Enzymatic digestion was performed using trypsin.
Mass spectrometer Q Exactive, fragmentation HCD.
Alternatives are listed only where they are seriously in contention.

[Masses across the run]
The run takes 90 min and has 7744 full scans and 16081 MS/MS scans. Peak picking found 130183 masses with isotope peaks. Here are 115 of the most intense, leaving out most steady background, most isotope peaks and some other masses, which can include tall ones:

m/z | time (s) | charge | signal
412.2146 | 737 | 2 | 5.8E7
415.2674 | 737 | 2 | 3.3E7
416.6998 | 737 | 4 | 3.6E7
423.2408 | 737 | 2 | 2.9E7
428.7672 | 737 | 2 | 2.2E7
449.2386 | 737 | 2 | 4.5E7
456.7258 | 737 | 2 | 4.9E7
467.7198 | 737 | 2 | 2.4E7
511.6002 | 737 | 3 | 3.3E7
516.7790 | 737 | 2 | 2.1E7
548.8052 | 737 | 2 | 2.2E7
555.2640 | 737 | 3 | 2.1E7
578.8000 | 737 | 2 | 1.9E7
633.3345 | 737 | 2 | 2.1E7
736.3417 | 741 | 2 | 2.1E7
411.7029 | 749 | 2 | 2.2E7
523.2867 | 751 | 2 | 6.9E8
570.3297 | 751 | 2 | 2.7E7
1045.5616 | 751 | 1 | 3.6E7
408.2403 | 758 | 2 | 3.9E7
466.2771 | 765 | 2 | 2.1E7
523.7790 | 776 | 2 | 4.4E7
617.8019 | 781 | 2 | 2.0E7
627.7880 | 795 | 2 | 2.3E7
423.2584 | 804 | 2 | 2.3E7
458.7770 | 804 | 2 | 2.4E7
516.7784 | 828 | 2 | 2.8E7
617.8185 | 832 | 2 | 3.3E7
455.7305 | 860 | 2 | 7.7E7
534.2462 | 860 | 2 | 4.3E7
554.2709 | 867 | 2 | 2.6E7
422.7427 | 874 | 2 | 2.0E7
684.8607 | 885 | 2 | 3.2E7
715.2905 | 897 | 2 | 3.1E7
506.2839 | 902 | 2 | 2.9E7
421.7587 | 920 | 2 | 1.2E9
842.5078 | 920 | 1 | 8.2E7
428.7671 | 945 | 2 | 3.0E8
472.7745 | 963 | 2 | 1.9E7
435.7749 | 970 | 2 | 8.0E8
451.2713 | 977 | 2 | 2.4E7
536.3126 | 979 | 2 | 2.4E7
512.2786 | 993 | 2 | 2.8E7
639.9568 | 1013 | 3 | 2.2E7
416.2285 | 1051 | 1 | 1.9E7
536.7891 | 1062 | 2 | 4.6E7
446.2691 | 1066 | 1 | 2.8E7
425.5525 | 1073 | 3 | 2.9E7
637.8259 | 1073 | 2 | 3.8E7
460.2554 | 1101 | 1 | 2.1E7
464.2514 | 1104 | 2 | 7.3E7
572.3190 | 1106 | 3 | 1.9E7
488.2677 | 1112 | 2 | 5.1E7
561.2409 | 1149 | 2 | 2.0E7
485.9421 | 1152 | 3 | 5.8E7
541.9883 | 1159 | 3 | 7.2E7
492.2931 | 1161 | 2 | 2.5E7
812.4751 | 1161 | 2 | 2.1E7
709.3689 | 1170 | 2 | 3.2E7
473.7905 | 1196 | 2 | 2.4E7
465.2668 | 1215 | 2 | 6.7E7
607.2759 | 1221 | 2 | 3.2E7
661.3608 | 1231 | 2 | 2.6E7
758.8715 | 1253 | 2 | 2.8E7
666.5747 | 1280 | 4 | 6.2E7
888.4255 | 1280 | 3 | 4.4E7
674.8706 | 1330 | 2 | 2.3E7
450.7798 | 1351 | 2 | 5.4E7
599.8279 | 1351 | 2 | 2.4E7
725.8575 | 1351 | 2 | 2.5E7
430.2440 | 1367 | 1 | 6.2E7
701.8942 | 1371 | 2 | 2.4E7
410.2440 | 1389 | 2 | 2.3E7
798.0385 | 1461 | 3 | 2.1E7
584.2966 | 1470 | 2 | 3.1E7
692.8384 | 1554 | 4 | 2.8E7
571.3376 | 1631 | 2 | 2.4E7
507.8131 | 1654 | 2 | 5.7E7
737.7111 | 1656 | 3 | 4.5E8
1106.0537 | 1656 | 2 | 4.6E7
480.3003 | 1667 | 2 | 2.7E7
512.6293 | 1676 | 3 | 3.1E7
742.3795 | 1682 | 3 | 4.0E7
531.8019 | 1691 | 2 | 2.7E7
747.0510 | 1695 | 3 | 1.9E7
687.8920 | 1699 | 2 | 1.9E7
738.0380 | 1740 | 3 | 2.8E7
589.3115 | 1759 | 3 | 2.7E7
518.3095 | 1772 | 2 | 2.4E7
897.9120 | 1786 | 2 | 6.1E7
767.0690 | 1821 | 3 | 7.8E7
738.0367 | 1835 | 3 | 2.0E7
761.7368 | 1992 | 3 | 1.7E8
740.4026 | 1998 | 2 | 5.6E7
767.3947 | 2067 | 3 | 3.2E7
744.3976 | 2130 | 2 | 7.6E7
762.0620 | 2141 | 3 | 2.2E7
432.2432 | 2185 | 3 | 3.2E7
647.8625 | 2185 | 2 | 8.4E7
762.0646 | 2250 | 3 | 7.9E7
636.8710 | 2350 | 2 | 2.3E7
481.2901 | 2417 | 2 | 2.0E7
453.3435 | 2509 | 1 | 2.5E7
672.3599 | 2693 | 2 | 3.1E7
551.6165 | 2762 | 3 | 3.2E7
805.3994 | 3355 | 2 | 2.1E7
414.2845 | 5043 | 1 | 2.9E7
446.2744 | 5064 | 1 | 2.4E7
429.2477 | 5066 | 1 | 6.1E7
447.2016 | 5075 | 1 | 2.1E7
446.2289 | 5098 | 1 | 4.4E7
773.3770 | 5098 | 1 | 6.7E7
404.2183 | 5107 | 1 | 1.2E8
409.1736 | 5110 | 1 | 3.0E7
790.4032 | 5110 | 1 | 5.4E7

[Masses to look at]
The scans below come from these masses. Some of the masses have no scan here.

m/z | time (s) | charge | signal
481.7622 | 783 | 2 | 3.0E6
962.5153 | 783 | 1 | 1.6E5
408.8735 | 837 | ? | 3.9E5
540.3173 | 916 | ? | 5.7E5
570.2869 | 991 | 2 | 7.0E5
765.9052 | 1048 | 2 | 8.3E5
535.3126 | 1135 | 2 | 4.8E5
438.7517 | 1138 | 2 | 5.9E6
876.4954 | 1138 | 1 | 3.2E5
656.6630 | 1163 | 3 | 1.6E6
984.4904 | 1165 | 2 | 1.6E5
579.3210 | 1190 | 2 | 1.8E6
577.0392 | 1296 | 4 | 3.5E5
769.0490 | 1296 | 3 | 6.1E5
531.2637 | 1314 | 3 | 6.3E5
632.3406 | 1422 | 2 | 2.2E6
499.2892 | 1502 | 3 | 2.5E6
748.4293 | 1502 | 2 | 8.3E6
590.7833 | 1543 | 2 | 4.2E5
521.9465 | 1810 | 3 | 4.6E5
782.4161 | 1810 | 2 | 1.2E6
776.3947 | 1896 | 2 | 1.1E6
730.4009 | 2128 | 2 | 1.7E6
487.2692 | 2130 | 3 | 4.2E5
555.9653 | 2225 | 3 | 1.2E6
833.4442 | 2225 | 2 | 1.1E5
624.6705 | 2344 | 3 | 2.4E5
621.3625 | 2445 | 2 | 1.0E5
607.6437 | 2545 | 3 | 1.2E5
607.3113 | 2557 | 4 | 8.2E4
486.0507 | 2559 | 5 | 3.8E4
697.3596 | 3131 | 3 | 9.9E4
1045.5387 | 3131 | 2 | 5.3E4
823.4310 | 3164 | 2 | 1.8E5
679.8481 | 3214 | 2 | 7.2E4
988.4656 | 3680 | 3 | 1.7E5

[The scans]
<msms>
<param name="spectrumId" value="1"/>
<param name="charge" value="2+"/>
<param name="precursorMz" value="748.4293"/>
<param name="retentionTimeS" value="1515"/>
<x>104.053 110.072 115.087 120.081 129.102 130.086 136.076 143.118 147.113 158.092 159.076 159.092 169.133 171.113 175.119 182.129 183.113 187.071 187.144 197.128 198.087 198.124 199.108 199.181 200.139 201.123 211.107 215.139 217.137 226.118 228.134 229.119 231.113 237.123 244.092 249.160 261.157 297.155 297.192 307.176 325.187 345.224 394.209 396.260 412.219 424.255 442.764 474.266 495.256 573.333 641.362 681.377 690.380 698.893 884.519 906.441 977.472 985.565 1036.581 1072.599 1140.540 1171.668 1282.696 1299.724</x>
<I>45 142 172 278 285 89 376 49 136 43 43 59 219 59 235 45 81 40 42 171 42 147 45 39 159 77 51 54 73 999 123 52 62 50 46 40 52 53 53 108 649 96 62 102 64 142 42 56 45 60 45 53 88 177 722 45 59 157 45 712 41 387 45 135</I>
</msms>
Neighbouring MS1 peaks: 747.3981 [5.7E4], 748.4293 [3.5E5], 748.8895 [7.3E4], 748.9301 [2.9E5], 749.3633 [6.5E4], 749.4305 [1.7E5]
Top hit: VPQVSTPTLVEVAR
Confidence: 0.99
Next best: none
Explained peaks: int PQ at 226.118, y8 at 884.519, y10 at 1072.599, b3 at 325.187, y11 at 1171.668, y1 at 175.119, a2 at 169.133, y13++ at 698.893, b2 at 197.128, int QV-CO at 200.139, y9 at 985.565, int PQ-CO at 198.124, b4 at 424.255, y12 at 1299.724, int QV at 228.134, b3-H2O at 307.176, a4 at 396.260, y3 at 345.224, y13-NH3++ at 690.380, int VE-CO at 201.123, int PQVS at 412.219, y5 at 573.333, int VA at 171.113, y4 at 474.266, int TL at 215.139, a3 at 297.192, int VE at 229.119, int VE-H2O at 211.107, int VA-CO at 143.118, int TP at 199.108, y12-H2O++ at 641.362, y12-NH3 at 1282.696, y1-NH3 at 158.092, int TL-CO at 187.144, y8++ at 442.764

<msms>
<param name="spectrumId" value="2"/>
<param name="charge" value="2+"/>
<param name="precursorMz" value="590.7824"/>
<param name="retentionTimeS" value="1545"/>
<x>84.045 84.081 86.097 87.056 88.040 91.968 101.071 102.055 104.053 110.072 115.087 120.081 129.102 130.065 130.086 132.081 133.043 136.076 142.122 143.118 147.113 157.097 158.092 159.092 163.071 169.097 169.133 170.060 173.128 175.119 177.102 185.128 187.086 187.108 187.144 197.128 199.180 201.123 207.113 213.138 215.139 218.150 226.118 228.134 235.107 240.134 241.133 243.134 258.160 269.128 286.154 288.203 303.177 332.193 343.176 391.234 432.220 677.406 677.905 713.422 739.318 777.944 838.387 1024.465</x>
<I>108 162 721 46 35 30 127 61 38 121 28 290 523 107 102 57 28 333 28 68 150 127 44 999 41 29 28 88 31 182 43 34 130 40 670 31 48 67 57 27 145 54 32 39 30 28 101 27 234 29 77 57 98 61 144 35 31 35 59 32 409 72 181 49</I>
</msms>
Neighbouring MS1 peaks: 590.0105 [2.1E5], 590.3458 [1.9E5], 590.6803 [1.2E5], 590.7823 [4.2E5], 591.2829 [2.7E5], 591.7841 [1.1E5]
Top hit: GVWVFC[+57.0215]EQR
Confidence: 0.99
Next best: none
Explained peaks: immonium W at 159.092, a2 at 129.102, y5 at 739.318, immonium F at 120.081, y1 at 175.119, y6 at 838.387, b3 at 343.176, immonium Q at 101.071, b2 at 157.097, immonium E-H2O at 84.045, y2 at 303.177, y2-NH3 at 286.154, immonium E at 102.055, y7 at 1024.465, y1-NH3 at 158.092, y3 at 432.220, immonium C(cam) at 133.043

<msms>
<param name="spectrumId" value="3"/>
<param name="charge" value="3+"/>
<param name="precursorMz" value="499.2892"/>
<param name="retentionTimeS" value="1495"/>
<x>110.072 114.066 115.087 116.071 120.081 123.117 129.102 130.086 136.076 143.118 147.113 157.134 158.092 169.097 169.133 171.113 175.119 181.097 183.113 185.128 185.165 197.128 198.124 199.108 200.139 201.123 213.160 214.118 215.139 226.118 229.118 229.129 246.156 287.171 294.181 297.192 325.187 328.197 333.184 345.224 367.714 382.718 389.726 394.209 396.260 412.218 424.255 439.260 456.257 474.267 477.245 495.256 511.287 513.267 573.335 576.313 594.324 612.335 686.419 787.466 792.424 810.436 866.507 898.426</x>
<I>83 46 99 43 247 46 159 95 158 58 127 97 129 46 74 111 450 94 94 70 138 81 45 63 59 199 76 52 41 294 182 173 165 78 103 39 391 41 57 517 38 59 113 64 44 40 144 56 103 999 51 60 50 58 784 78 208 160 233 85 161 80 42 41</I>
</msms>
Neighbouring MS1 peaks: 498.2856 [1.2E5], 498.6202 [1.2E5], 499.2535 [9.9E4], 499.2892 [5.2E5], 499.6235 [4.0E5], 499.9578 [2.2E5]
Same neutral mass as scan 1, in a different charge state and at about the same time. Recurring here: scan 1's b2, b3, b4, y1, y3, y4 and y5.
Top hit: VPQVSTPTLVEVAR
Confidence: 0.98
Next best: none
Explained peaks: y4 at 474.267, y5 at 573.335, y3 at 345.224, y1 at 175.119, b3 at 325.187, int PQ at 226.118, y6 at 686.419, b6-H2O at 594.324, int VE-CO at 201.123, int VE at 229.118, y2-NH3 at 229.129, y2 at 246.156, b8-H2O at 792.424, b6 at 612.335, b4 at 424.255, int LV-CO at 185.165, y1-NH3 at 158.092, int VA at 171.113, y4-H2O at 456.257, int TP-H2O at 181.097, y7 at 787.466, b2 at 197.128, b8 at 810.436, y5++ at 287.171, int LV at 213.160, a2 at 169.133, int TP at 199.108, int VA-CO at 143.118, int PQVST at 513.267, b5 at 511.287, int PQ-CO at 198.124, a4 at 396.260, y8-H2O at 866.507, int TL at 215.139, y3-NH3 at 328.197, int PQVS at 412.218, a3 at 297.192

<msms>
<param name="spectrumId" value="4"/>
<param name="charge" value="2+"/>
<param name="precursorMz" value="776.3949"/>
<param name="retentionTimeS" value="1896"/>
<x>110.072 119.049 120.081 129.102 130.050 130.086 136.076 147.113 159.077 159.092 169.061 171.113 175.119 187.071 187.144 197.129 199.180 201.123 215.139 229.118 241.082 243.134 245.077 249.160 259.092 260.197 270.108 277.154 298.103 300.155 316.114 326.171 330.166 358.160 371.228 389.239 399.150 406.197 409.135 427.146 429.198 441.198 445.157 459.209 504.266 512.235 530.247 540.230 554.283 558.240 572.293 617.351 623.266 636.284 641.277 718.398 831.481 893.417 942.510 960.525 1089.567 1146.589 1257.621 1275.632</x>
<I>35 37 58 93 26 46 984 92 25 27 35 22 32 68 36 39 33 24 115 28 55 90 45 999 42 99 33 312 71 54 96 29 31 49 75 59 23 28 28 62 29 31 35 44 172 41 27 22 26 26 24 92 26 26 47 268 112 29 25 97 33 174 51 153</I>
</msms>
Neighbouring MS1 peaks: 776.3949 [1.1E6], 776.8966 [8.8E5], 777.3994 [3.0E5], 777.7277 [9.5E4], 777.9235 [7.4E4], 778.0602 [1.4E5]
Top hit: unknown

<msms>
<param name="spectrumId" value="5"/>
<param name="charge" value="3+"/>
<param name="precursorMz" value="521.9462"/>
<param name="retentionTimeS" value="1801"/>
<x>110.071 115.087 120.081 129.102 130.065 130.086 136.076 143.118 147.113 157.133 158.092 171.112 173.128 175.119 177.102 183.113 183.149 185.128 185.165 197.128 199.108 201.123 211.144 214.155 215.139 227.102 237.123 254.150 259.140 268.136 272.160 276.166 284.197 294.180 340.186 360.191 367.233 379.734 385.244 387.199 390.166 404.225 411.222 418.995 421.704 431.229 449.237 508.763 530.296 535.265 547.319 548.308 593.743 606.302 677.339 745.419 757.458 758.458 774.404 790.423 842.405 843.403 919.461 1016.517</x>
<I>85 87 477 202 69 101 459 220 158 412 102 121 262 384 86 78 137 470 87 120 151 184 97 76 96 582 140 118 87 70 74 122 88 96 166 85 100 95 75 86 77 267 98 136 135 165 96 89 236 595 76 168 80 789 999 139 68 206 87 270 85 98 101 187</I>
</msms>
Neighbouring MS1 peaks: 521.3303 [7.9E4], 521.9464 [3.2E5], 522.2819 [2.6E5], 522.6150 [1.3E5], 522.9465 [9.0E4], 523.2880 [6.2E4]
Top hit: LAVTYPEIAAMQTR
Confidence: 0.99
Next best: none
Explained peaks: y6 at 677.339, y5 at 606.302, y4 at 535.265, int PE at 227.102, b2 at 185.128, immonium Y at 136.076, a2 at 157.133, y1 at 175.119, y7 at 790.423, y3 at 404.225, int VT-CO at 173.128, b5-H2O at 530.296, int AV-CO at 143.118, y9 at 1016.517, int VT at 201.123, b5 at 548.308, int PEI at 340.186, int PE-CO at 199.108, y2 at 276.166, int AV at 171.112, int AVT-H2O at 254.150, y1-NH3 at 158.092, y8 at 919.461, b4-H2O at 367.233, int PEIA at 411.222, y9++ at 508.763, b3 at 284.197, b7 at 774.404, y2-NH3 at 259.140, y3-NH3 at 387.199, int VT-H2O at 183.113, int YPE at 390.166, b4 at 385.244, int AVT at 272.160, y4++ at 268.136

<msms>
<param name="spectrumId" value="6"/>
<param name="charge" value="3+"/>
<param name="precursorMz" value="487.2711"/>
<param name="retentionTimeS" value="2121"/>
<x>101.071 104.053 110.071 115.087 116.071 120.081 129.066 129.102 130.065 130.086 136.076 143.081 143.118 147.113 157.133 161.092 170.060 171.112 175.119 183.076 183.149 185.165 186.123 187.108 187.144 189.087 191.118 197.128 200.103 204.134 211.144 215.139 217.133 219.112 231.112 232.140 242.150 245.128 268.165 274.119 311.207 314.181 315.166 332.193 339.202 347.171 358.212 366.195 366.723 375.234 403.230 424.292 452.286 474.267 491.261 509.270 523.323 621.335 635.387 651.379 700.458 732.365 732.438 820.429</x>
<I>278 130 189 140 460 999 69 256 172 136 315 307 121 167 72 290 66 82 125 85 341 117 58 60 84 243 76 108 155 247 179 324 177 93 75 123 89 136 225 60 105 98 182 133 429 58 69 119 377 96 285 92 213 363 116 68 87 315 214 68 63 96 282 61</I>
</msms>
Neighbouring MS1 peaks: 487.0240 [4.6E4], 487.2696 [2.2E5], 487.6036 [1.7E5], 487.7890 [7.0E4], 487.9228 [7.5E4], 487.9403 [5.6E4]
Top hit: STPLGAIAQFAAQGK
Confidence: 0.99
Next best: none
Explained peaks: immonium F at 120.081, int PLGA at 339.202, y5 at 474.267, y6 at 621.335, a2 at 161.092, y4 at 403.230, immonium Q at 101.071, y1-H2O at 129.102, y2 at 204.134, b2 at 189.087, int PLG at 268.165, int PLGAI at 452.286, y3-NH3 at 315.166, y1 at 147.113, y1-NH3 at 130.086, y3 at 332.193, y3-H2O at 314.181, y7-NH3 at 732.365, int LGA at 242.150, int PLGAIA at 523.323, b6-H2O at 509.270, y8 at 820.429, y2-NH3 at 187.108, int AQF at 347.171, y2-H2O at 186.123

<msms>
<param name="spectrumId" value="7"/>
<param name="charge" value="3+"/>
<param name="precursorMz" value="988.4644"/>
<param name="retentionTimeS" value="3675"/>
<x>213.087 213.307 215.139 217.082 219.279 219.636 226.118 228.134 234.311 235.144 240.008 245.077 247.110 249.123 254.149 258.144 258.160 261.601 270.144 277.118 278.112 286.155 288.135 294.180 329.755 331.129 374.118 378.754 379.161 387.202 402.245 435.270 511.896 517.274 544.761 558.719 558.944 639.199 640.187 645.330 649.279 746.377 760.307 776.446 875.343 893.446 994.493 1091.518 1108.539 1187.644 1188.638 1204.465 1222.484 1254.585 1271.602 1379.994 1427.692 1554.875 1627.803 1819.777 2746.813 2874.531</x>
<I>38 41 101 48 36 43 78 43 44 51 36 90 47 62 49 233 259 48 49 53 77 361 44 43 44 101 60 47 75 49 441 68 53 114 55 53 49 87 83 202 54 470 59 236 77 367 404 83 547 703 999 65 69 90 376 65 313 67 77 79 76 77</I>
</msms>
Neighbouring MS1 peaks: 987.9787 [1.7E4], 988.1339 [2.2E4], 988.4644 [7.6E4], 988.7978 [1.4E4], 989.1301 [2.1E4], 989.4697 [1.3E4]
Top hit: VWTDFEDEEALSLGVYNTFTQDNLR as its M+1 isotope
Confidence: 0.99
Next best: none
Explained peaks: y9 at 1108.539, y6 at 746.377, y3 at 402.245, y8 at 994.493, y10 at 1271.602, y7 at 893.446, b2 at 286.155, y12 at 1427.692, a2 at 258.160, int SLG at 258.144, y5 at 645.330, y4 at 517.274, int ED at 245.077, y9-NH3 at 1091.518, int YN at 278.112, y14 at 1627.803, int YNT at 379.161, b10 at 1222.484, int TF at 249.123, int EDE at 374.118, int FE at 277.118, b3 at 387.202, int TD at 217.082, int WT at 288.135, int NL at 228.134

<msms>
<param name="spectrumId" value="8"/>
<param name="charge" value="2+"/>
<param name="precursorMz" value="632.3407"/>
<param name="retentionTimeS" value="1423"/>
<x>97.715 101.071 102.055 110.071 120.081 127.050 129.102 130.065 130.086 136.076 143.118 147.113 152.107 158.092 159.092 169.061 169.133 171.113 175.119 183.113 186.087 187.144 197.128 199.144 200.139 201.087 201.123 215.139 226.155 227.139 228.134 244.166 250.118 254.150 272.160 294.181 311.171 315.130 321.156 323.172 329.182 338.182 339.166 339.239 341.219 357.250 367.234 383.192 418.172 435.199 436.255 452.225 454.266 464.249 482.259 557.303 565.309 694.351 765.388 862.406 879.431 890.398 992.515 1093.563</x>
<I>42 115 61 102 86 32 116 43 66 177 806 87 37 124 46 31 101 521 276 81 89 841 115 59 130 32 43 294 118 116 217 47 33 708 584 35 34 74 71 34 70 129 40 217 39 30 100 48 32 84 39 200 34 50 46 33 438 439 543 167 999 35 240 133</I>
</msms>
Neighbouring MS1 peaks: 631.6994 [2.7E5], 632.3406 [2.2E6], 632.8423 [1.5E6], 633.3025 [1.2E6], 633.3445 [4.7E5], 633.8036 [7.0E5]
Top hit: GLTLNAELNYR
Confidence: 0.99
Next best: none
Explained peaks: y7 at 879.431, int LT-CO at 187.144, a2 at 143.118, b3-H2O at 254.150, b3 at 272.160, y6 at 765.388, b2 at 171.113, y5 at 694.351, y4 at 565.309, int LT at 215.139, y1 at 175.119, y8 at 992.515, int LN at 228.134, y3 at 452.225, immonium Y at 136.076, y7-NH3 at 862.406, y9 at 1093.563, int LN-CO at 200.139, y2 at 338.182, y1-NH3 at 158.092, int LT-H2O at 197.128, b4-H2O at 367.234, int NA at 186.087, y3-NH3 at 435.199, int NAE at 315.130, y2-NH3 at 321.156, int TLN at 329.182, immonium E at 102.055, a3 at 244.166, b5-NH3 at 482.259, y5-NH3++ at 339.166, int TLN-H2O at 311.171, int AE at 201.087

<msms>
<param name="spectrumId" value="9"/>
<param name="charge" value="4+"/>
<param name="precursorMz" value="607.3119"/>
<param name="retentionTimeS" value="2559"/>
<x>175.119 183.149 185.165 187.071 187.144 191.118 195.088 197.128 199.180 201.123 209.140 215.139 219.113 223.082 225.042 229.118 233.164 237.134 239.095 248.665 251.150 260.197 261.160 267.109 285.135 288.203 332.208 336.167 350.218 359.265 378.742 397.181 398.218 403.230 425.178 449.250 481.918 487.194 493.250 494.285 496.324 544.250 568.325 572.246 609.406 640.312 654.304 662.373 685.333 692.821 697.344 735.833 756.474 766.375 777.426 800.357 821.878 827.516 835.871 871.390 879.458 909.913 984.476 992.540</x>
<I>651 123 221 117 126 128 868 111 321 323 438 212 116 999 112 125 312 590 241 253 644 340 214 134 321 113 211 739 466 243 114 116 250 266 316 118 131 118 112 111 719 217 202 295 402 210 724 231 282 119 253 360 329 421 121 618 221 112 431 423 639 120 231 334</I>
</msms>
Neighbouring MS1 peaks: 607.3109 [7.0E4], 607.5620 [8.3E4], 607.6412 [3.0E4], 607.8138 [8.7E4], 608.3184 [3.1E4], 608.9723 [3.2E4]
Top hit: GTEHFLADIHGEYEAFLHVLK
Confidence: 0.99
Next best: none
Explained peaks: b12++ at 654.304, y4 at 496.324, b14++ at 800.357, int LHV at 350.218, b15++ at 835.871, b8 at 871.390, y5 at 609.406, b13++ at 735.833, y2 at 260.197, y6 at 756.474, b4 at 425.178, b5 at 572.246, b6 at 685.333, y4++ at 248.665, int HFL at 398.218, y3 at 359.265, b9 at 984.476, a5 at 544.250, int HGEY at 487.194, a4 at 397.181, y6++ at 378.742, y7 at 827.516

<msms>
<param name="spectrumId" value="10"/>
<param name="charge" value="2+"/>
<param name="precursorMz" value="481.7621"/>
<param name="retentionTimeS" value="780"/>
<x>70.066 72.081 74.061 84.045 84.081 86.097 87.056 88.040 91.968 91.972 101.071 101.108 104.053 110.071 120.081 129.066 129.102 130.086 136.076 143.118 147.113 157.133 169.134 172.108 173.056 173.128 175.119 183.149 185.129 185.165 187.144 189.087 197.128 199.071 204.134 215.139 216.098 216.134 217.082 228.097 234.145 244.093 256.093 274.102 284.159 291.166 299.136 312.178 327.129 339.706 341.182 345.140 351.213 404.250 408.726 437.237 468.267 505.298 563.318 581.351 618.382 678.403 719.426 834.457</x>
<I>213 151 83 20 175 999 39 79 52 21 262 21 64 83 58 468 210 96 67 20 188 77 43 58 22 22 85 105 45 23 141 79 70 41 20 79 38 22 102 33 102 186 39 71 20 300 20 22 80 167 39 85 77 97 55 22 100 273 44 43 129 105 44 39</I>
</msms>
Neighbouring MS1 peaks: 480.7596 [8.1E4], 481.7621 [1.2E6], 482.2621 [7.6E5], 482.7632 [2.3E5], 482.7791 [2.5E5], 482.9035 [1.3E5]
Top hit: ADGTITSIGK
Confidence: 0.90
Next best: AGDTITSIGK, probability 0.05
Explained peaks, assuming the first: immonium L/I at 86.097, y5 at 505.298, y1-H2O at 129.102, y1 at 147.113, b3 at 244.093, immonium K-NH3 at 84.081, y6 at 618.382, y4 at 404.250, y1-NH3 at 130.086, b4 at 345.140, immonium T at 74.061, b4-H2O at 327.129, immonium D at 88.040, y7-H2O++ at 351.213, int DGT at 274.102, y7 at 719.426, int DGT-H2O at 256.093, a3 at 216.098, y9-H2O++ at 437.237, immonium K at 101.108, y2 at 204.134

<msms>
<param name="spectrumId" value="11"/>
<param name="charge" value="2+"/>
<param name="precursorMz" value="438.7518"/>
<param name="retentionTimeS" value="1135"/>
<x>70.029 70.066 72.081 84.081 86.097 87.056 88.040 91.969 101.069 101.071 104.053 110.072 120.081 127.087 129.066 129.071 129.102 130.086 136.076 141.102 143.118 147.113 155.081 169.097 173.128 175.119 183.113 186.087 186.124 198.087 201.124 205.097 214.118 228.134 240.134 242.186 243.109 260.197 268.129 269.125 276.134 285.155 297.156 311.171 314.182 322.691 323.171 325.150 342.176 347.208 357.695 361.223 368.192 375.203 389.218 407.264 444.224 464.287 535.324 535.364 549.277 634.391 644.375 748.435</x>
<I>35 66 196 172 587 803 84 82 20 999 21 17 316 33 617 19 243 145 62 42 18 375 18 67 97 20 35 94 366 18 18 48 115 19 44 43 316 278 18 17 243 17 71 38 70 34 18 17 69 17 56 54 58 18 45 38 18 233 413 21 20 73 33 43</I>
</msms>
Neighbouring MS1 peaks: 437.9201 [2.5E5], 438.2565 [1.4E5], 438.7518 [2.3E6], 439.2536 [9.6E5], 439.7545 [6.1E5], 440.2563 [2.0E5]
Top hit: GANVAGFLK
Confidence: 0.99
Next best: none
Explained peaks: a2 at 101.071, immonium N at 87.056, b2 at 129.066, immonium L/I at 86.097, y5 at 535.324, y1 at 147.113, int NV-CO at 186.124, immonium F at 120.081, b3 at 243.109, y2 at 260.197, y1-H2O at 129.102, int AGF at 276.134, y4 at 464.287, immonium V at 72.081, immonium K-NH3 at 84.081, y1-NH3 at 130.086, int NV at 214.118, int AN at 186.087, y6 at 634.391, a4 at 314.182, b4 at 342.176, int GF at 205.097, int AGFL at 389.218, y2-H2O at 242.186, y7 at 748.435, y3 at 407.264, int VAG at 228.134, int VAGF at 375.203, b4-NH3 at 325.150, int ANV at 285.155

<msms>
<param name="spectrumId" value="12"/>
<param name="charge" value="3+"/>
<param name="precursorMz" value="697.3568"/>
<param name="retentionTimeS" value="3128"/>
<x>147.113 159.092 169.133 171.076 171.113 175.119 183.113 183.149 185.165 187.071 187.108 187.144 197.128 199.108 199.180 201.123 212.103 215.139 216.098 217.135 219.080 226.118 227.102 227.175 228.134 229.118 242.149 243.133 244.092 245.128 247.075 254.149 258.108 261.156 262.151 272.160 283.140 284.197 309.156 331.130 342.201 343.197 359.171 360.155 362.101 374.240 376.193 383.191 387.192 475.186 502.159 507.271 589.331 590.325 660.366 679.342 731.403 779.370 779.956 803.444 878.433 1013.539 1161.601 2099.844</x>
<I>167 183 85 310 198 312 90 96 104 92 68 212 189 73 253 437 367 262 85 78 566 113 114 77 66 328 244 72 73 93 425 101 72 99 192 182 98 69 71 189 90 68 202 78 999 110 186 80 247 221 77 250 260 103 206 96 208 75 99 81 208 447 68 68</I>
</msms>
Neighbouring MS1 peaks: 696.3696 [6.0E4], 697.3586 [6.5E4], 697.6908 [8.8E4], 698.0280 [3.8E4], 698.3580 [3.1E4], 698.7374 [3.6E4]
Top hit: DMDLITGIAFPNAAASQLNK
Confidence: 0.99
Next best: none
Explained peaks: b3 at 362.101, a2 at 219.080, y10 at 1013.539, b2 at 247.075, y5 at 589.331, y10++ at 507.271, int GIA at 242.149, b4 at 475.186, y7 at 731.403, y6 at 660.366, int FPN at 359.171, int ITG at 272.160, y1 at 147.113, y3 at 374.240, int ITG-H2O at 254.149, y2 at 261.156, int PNA at 283.140, int DLI at 342.201, int MDL at 360.155, int TGIA at 343.197

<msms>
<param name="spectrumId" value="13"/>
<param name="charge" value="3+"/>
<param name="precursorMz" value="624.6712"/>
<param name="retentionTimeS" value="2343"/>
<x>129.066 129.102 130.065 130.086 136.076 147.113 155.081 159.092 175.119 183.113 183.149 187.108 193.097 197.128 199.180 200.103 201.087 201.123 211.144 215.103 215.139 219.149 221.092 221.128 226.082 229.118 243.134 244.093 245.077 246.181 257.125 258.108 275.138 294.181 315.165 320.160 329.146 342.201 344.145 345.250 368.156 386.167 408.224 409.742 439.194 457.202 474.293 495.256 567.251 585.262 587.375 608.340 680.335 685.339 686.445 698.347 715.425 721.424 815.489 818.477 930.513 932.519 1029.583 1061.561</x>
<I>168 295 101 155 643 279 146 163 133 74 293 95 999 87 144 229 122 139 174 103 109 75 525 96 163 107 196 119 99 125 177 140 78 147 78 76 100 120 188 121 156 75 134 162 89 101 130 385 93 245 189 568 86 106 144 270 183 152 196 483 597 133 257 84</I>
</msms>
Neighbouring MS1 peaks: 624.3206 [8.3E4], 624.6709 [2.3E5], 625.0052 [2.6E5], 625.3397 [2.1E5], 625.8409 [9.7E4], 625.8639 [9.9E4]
Top hit: AGAEGAQIIENPILSNFK
Confidence: 0.99
Next best: none
Explained peaks: y5 at 608.340, y7 at 818.477, y4 at 495.256, y1-H2O at 129.102, y1 at 147.113, b8 at 698.347, b7 at 585.262, b3 at 200.103, int GAQ at 257.125, b2 at 129.066, y7++ at 409.742, b5-H2O at 368.156, y1-NH3 at 130.086, y6 at 721.424, y2 at 294.181, int GAE at 258.108, y3 at 408.224, y8 at 932.519, b6 at 457.202, b4 at 329.146, b7-H2O at 567.251, b6-H2O at 439.194, b8-H2O at 680.335, y9 at 1061.561, int LSN at 315.165, b5 at 386.167

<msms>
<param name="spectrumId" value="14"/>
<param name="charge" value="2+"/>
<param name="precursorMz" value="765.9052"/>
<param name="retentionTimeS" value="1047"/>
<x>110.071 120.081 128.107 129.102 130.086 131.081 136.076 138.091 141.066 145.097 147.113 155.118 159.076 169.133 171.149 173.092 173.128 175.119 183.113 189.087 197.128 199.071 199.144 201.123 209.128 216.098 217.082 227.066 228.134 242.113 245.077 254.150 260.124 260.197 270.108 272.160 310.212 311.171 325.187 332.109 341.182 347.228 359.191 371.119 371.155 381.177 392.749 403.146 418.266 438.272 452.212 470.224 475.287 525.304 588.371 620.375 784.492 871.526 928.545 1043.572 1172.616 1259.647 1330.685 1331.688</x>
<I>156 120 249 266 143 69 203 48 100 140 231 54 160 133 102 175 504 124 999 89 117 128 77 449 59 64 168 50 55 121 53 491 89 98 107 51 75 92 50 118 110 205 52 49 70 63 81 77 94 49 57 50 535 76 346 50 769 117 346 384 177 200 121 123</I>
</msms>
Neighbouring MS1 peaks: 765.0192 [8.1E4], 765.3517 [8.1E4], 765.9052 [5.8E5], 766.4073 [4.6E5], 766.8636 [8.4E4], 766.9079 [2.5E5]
Top hit: VTASEDGSPVIGASIK
Confidence: 0.99
Next best: none
Explained peaks: b2-H2O at 183.113, y8 at 784.492, y5 at 475.287, a2 at 173.128, b3-H2O at 254.150, b2 at 201.123, y11 at 1043.572, y6 at 588.371, y10 at 928.545, y1-H2O at 129.102, y1 at 147.113, y3 at 347.228, y13 at 1259.647, y12 at 1172.616, int TA at 173.092, int SE at 217.082, int AS at 159.076, y1-NH3 at 130.086, int TA-CO at 145.097, int PV-CO at 169.133, int SE-H2O at 199.071, y14 isotope at 1331.688, y14 at 1330.685, int GSP at 242.113, int SED at 332.109, int PV at 197.128, y9 at 871.526, b4-H2O at 341.182, int AS-H2O at 141.066, y2 at 260.197, y4 at 418.266, int SE-CO at 189.087, int TAS at 260.124, y8++ at 392.749, int ASED at 403.146, int PVIGAS at 525.304, int PVI at 310.212, int AS-CO at 131.081, int GAS at 216.098, int ED at 245.077, b4 at 359.191, b3 at 272.160, int ED-H2O at 227.066, b5-H2O at 470.224, int PVIGA at 438.272

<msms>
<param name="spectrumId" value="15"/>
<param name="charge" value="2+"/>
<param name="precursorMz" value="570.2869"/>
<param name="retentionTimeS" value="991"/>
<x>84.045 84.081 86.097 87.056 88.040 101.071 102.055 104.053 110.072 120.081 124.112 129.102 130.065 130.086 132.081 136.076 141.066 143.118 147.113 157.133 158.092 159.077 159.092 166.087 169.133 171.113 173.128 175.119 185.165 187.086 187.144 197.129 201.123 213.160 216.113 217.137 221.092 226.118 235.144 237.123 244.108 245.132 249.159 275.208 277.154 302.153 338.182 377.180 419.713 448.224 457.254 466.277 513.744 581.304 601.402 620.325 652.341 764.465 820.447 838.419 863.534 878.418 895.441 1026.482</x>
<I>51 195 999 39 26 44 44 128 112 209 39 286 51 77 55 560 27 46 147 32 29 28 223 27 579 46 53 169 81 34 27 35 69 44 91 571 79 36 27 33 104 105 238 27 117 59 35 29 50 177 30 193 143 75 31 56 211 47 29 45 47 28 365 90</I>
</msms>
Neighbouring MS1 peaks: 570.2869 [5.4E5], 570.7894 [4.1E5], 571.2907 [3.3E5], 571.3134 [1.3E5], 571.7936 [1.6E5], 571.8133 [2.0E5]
Top hit: IMGWADKYR
Confidence: 0.99
Next best: none
Explained peaks: immonium L/I at 86.097, a2 at 217.137, immonium Y at 136.076, y7 at 895.441, immonium W at 159.092, y5 at 652.341, immonium K-NH3 at 84.081, y3 at 466.277, y7++ at 448.224, y1 at 175.119, y8++ at 513.744, immonium M at 104.053, b2 at 245.132, int GW at 244.108, int GW-CO at 216.113, y8 at 1026.482, y4 at 581.304, b3 at 302.153, y6++ at 419.713, y6 at 838.419, y2 at 338.182, y1-NH3 at 158.092, y7-NH3 at 878.418, immonium D at 88.040

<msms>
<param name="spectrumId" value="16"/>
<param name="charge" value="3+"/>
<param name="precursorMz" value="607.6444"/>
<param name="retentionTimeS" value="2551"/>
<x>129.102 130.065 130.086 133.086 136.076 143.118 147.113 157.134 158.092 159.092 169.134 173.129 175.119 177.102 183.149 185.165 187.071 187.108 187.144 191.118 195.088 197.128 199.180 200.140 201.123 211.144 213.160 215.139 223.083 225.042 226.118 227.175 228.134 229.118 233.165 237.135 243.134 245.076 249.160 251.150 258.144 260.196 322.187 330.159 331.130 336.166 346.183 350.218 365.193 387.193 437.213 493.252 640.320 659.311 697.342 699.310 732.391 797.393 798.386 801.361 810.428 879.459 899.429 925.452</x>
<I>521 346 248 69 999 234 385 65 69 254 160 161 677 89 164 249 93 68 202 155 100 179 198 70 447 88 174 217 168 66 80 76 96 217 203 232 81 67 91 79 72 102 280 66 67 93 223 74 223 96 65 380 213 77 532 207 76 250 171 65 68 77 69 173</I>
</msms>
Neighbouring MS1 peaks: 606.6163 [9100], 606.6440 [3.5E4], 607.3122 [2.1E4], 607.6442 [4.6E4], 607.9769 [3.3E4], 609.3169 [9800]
Top hit: VHQFDLGVDLGFFGNR
Confidence: 0.99
Next best: none
Explained peaks: y1 at 175.119, y6 at 697.342, y4 at 493.252, b7 at 797.393, b2 at 237.135, y3 at 346.183, b3 at 365.193, y5 at 640.320, y8 at 925.452, y1-NH3 at 158.092, y7 at 810.428

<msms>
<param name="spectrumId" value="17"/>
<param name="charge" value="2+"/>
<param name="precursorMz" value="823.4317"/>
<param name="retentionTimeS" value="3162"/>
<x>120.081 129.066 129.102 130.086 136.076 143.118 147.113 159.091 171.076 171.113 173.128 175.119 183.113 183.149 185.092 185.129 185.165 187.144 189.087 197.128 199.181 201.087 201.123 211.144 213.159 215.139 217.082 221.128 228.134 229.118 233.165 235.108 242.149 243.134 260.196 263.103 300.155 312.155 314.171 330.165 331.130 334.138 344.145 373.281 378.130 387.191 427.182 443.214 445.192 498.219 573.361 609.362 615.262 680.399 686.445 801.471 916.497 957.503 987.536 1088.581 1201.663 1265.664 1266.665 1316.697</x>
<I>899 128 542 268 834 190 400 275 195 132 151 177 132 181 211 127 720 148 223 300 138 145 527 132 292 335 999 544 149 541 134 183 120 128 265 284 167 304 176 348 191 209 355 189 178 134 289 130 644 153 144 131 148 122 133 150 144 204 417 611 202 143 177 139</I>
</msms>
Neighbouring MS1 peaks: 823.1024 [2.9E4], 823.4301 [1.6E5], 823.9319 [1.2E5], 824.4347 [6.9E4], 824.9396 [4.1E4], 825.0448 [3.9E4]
Top hit: IVDDFVNYATTLFK
Confidence: 0.90
Next best: none
Explained peaks: immonium F at 120.081, immonium Y at 136.076, a2 at 185.165, y1-H2O at 129.102, y1 at 147.113, b2 at 213.159, y1-NH3 at 130.086, y8 at 957.503, int DDF at 378.130, y5 at 609.362, b4 at 443.214, y6 at 680.399

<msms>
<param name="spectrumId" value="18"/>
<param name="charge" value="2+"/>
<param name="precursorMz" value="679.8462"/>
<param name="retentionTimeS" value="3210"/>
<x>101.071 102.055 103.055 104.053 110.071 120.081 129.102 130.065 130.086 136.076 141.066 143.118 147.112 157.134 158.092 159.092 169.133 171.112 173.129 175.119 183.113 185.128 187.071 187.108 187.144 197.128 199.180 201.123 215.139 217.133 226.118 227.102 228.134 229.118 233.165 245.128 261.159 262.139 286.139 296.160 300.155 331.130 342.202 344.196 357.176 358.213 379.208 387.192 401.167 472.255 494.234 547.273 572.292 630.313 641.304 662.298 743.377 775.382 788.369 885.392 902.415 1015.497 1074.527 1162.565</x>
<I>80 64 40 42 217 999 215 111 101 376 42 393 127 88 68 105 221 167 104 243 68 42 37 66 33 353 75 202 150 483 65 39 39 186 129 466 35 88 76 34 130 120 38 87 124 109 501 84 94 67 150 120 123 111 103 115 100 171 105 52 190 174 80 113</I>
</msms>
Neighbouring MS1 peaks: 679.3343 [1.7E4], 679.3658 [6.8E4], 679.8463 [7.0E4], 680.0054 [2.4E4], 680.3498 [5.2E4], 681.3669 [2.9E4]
Top hit: VPFINFFDGFR
Confidence: 0.80
Next best: VPFLNFFDGFR, probability 0.10
Explained peaks, assuming the first: immonium F at 120.081, y3 at 379.208, b2 at 197.128, y1 at 175.119, a2 at 169.133, y7 at 902.415, y8 at 1015.497, y4 at 494.234, y9 at 1162.565, y10++ at 630.313, int PFI at 358.213, y6 at 788.369, y5 at 641.304, b3 at 344.196, y1-NH3 at 158.092, int PFIN at 472.255, y7-NH3 at 885.392

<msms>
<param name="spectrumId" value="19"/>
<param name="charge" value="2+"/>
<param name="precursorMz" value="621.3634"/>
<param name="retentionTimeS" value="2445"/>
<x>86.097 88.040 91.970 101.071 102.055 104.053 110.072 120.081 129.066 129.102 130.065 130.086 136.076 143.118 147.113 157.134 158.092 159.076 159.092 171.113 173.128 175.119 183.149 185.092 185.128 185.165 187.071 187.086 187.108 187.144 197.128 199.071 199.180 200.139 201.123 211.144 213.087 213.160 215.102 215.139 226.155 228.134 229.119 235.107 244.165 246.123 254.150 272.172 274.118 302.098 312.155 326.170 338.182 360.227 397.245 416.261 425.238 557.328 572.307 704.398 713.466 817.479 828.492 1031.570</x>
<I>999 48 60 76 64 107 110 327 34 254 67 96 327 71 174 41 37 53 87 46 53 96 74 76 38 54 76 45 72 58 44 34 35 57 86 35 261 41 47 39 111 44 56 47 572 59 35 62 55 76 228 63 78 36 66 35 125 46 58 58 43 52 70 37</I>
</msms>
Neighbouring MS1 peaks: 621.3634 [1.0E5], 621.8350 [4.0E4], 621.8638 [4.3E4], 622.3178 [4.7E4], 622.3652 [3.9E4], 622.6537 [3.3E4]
Top hit: IPDVLFVVDPK
Confidence: 0.99
Next best: none
Explained peaks: immonium L/I at 86.097, y2 at 244.165, immonium F at 120.081, int PD at 213.087, y1-H2O at 129.102, int PDV at 312.155, y1 at 147.113, b4 at 425.238, y2-H2O at 226.155, y1-NH3 at 130.086, int PD-CO at 185.092, a2 at 183.149, int DV-CO at 187.108, a4 at 397.245, b3 at 326.170, y6 at 704.398, int PDVLF at 572.307, int VL-CO at 185.165, y7 at 817.479, immonium D at 88.040, int DV at 215.102, y5 at 557.328, int VL at 213.160, y9 at 1031.570, int VLF at 360.227, b2 at 211.144

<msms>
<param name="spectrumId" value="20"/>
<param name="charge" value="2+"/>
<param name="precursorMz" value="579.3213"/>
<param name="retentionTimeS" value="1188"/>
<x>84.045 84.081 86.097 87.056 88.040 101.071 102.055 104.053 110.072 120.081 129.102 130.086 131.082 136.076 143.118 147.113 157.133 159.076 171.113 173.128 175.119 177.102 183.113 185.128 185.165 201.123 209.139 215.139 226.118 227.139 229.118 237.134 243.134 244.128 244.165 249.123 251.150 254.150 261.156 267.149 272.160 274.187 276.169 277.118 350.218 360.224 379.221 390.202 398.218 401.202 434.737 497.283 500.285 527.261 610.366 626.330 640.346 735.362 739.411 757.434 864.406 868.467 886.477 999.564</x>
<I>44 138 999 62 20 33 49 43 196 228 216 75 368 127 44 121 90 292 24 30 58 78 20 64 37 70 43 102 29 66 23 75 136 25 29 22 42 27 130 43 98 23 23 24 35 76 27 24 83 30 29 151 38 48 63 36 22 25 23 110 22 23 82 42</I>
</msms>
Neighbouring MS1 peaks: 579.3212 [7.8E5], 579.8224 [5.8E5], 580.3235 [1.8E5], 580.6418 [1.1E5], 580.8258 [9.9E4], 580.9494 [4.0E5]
Top hit: SALEFLHVNK
Confidence: 0.99
Next best: none
Explained peaks: immonium L/I at 86.097, a2 at 131.082, b2 at 159.076, immonium F at 120.081, y1-H2O at 129.102, immonium H at 110.072, y4 at 497.283, immonium K-NH3 at 84.081, int LE at 243.134, y2 at 261.156, y1 at 147.113, y6 at 757.434, int LE-CO at 215.139, b3 at 272.160, int AL-CO at 157.133, int FLH at 398.218, y7 at 886.477, y3 at 360.224, y1-NH3 at 130.086, int HV at 237.134, int AL at 185.128, y5 at 610.366, immonium N at 87.056, immonium E at 102.055, int EFLH at 527.261, immonium E-H2O at 84.045, int HV-CO at 209.139, y8 at 999.564, int LH at 251.150, y8++ at 500.285, int LHV at 350.218, b4 at 401.202, y7-H2O++ at 434.737, a3 at 244.165, b3-H2O at 254.150, y6++ at 379.221, y2-NH3 at 244.128, int EF at 277.118, int LEF at 390.202, y7-H2O at 868.467, int EF-CO at 249.123

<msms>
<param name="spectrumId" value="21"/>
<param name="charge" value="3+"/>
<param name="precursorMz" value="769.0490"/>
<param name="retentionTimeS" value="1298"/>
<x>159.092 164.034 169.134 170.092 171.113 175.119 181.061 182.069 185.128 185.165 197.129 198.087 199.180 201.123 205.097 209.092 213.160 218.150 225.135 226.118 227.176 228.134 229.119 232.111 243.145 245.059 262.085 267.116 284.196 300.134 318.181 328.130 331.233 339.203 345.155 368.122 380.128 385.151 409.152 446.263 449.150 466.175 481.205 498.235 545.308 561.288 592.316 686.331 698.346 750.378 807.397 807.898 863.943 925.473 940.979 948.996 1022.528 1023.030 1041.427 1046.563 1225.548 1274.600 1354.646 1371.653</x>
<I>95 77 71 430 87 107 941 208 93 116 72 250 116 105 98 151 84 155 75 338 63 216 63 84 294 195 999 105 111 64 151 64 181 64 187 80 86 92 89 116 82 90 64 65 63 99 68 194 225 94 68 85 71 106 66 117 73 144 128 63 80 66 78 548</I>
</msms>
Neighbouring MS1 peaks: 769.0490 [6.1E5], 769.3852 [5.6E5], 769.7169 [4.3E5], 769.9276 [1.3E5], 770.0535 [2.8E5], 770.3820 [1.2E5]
Top hit: NM[+15.9949]FGLLNKPGYENLHDDLAK
Confidence: 0.99
Next best: none
Explained peaks: b2 at 262.085, y12 at 1371.653, b2-CH4SO at 198.087, y6 at 698.346, b2-NH3 at 245.059, y12++ at 686.331, b3-CH4SO at 345.155, y3 at 331.233, y2 at 218.150, int FGL at 318.181, y18++ isotope at 1023.030, y17++ at 948.996, y4 at 446.263, int GLL at 284.196, y8 at 925.473, y2-NH3 at 201.123, y5 at 561.288, y13++ at 750.378, b4 at 466.175, b3 at 409.152, y14++ isotope at 807.898, b4-NH3 at 449.150, int HDD at 368.122, y18++ at 1022.528, y15++ at 863.943, y14++ at 807.397, y11 at 1274.600, int LHDD at 481.205

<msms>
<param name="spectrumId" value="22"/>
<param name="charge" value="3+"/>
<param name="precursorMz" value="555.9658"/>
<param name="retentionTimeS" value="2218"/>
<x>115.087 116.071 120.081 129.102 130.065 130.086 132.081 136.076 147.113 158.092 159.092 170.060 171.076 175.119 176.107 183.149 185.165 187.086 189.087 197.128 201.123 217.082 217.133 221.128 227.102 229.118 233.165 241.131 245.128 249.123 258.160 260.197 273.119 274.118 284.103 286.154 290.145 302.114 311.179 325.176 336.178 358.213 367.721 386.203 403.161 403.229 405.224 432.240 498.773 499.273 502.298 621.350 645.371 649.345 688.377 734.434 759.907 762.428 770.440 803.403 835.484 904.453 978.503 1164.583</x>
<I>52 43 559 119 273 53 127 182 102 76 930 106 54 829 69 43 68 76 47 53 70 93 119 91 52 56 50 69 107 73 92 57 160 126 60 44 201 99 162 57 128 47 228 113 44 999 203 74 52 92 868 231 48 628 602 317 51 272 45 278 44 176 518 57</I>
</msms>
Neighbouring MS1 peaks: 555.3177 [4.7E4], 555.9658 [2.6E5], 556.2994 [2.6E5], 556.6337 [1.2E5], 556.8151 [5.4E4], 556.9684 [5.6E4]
Top hit: FTRPFITDWVLDR
Confidence: 0.99
Next best: none
Explained peaks: y3 at 403.229, immonium W at 159.092, y4 at 502.298, y1 at 175.119, b5 at 649.345, y5 at 688.377, immonium F at 120.081, b8 at 978.503, a6 at 734.434, y6 at 803.403, b6 at 762.428, a5 at 621.350, b3 at 405.224, y2 at 290.145, y7 at 904.453, y2-NH3 at 273.119, y5-NH3++ at 336.178, int DW-CO at 274.118, int PF-CO at 217.133, y3-NH3 at 386.203, int PF at 245.128, int DW at 302.114, int TD at 217.082, int WV-CO at 258.160, a2 at 221.128, y1-NH3 at 158.092, b7++ at 432.240, b2 at 249.123, int LD-CO at 201.123, b5++ at 325.176, b9 at 1164.583, int LD at 229.118, y12++ at 759.907, int PFI at 358.213, int TD-CO at 189.087, int TDW at 403.161, int WV at 286.154

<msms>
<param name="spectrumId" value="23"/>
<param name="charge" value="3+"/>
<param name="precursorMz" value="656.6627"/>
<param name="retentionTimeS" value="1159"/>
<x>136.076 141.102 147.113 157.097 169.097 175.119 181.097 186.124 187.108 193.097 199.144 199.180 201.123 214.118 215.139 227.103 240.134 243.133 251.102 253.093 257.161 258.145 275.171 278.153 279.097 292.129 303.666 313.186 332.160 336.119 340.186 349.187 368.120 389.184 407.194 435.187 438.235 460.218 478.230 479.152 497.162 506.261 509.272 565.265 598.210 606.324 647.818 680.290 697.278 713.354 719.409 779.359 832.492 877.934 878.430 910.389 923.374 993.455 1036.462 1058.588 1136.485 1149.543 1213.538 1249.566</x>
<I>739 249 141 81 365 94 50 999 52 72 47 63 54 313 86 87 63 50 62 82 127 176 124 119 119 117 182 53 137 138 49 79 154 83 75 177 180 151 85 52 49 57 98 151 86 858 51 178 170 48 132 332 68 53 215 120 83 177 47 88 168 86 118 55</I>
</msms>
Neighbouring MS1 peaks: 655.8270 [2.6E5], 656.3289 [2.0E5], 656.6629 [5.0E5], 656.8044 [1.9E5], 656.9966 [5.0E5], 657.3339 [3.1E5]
Top hit: NVVTEHDDPELLPAYQK
Confidence: 0.99
Next best: none
Explained peaks: a2 at 186.124, y5 at 606.324, immonium Y at 136.076, int PA at 169.097, b2 at 214.118, int PA-CO at 141.102, y5++ at 303.666, y3 at 438.235, y2-NH3 at 258.145, b10 at 1136.485, int HDD at 368.120, int PAYQ at 460.218, y1 at 147.113, b6-NH3++ at 332.160, y6 at 719.409, y2-H2O at 257.161, y2 at 275.171, b8 at 910.389, int YQ at 292.129, y4 at 509.272, y9 at 1058.588, int PE at 227.103, int EL-CO at 215.139, b7-H2O++ at 389.184, int HD at 253.093, y7 at 832.492, b11 at 1249.566, int VT at 201.123, b3 at 313.186, y15++ at 877.934, int EL at 243.133, int PEL at 340.186, int EHDD at 497.162, y12++ at 713.354, int VV at 199.144

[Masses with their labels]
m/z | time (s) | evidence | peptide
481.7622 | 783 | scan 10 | ADGTITSIGK
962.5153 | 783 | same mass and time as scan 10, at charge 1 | ADGTITSIGK
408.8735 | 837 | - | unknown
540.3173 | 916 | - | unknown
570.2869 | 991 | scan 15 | IMGWADKYR
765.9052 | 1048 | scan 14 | VTASEDGSPVIGASIK
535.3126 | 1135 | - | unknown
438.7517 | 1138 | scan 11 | GANVAGFLK
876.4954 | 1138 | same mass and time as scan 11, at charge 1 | GANVAGFLK
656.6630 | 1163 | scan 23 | NVVTEHDDPELLPAYQK
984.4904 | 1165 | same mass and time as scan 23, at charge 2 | NVVTEHDDPELLPAYQK
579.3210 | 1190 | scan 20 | SALEFLHVNK
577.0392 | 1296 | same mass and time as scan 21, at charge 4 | NM[+15.9949]FGLLNKPGYENLHDDLAK
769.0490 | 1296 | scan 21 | NM[+15.9949]FGLLNKPGYENLHDDLAK
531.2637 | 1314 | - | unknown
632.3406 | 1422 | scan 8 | GLTLNAELNYR
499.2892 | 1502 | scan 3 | VPQVSTPTLVEVAR
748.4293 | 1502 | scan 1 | VPQVSTPTLVEVAR
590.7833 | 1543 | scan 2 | GVWVFC[+57.0215]EQR
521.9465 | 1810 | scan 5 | LAVTYPEIAAMQTR
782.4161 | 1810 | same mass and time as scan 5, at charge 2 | LAVTYPEIAAMQTR
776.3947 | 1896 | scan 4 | unknown
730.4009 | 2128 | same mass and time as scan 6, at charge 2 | STPLGAIAQFAAQGK
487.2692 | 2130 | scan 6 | STPLGAIAQFAAQGK
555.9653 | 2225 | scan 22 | FTRPFITDWVLDR
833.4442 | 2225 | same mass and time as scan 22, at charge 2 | FTRPFITDWVLDR
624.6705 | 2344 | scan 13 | AGAEGAQIIENPILSNFK
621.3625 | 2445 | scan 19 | IPDVLFVVDPK
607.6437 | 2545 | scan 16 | VHQFDLGVDLGFFGNR
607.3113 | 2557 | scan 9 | GTEHFLADIHGEYEAFLHVLK
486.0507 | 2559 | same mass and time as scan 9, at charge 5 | GTEHFLADIHGEYEAFLHVLK
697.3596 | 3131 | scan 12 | DMDLITGIAFPNAAASQLNK
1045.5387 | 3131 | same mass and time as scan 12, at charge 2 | DMDLITGIAFPNAAASQLNK
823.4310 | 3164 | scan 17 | IVDDFVNYATTLFK
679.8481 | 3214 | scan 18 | VPFINFFDGFR (I or L uncertain)
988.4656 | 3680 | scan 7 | VWTDFEDEEALSLGVYNTFTQDNLR as its M+1 isotope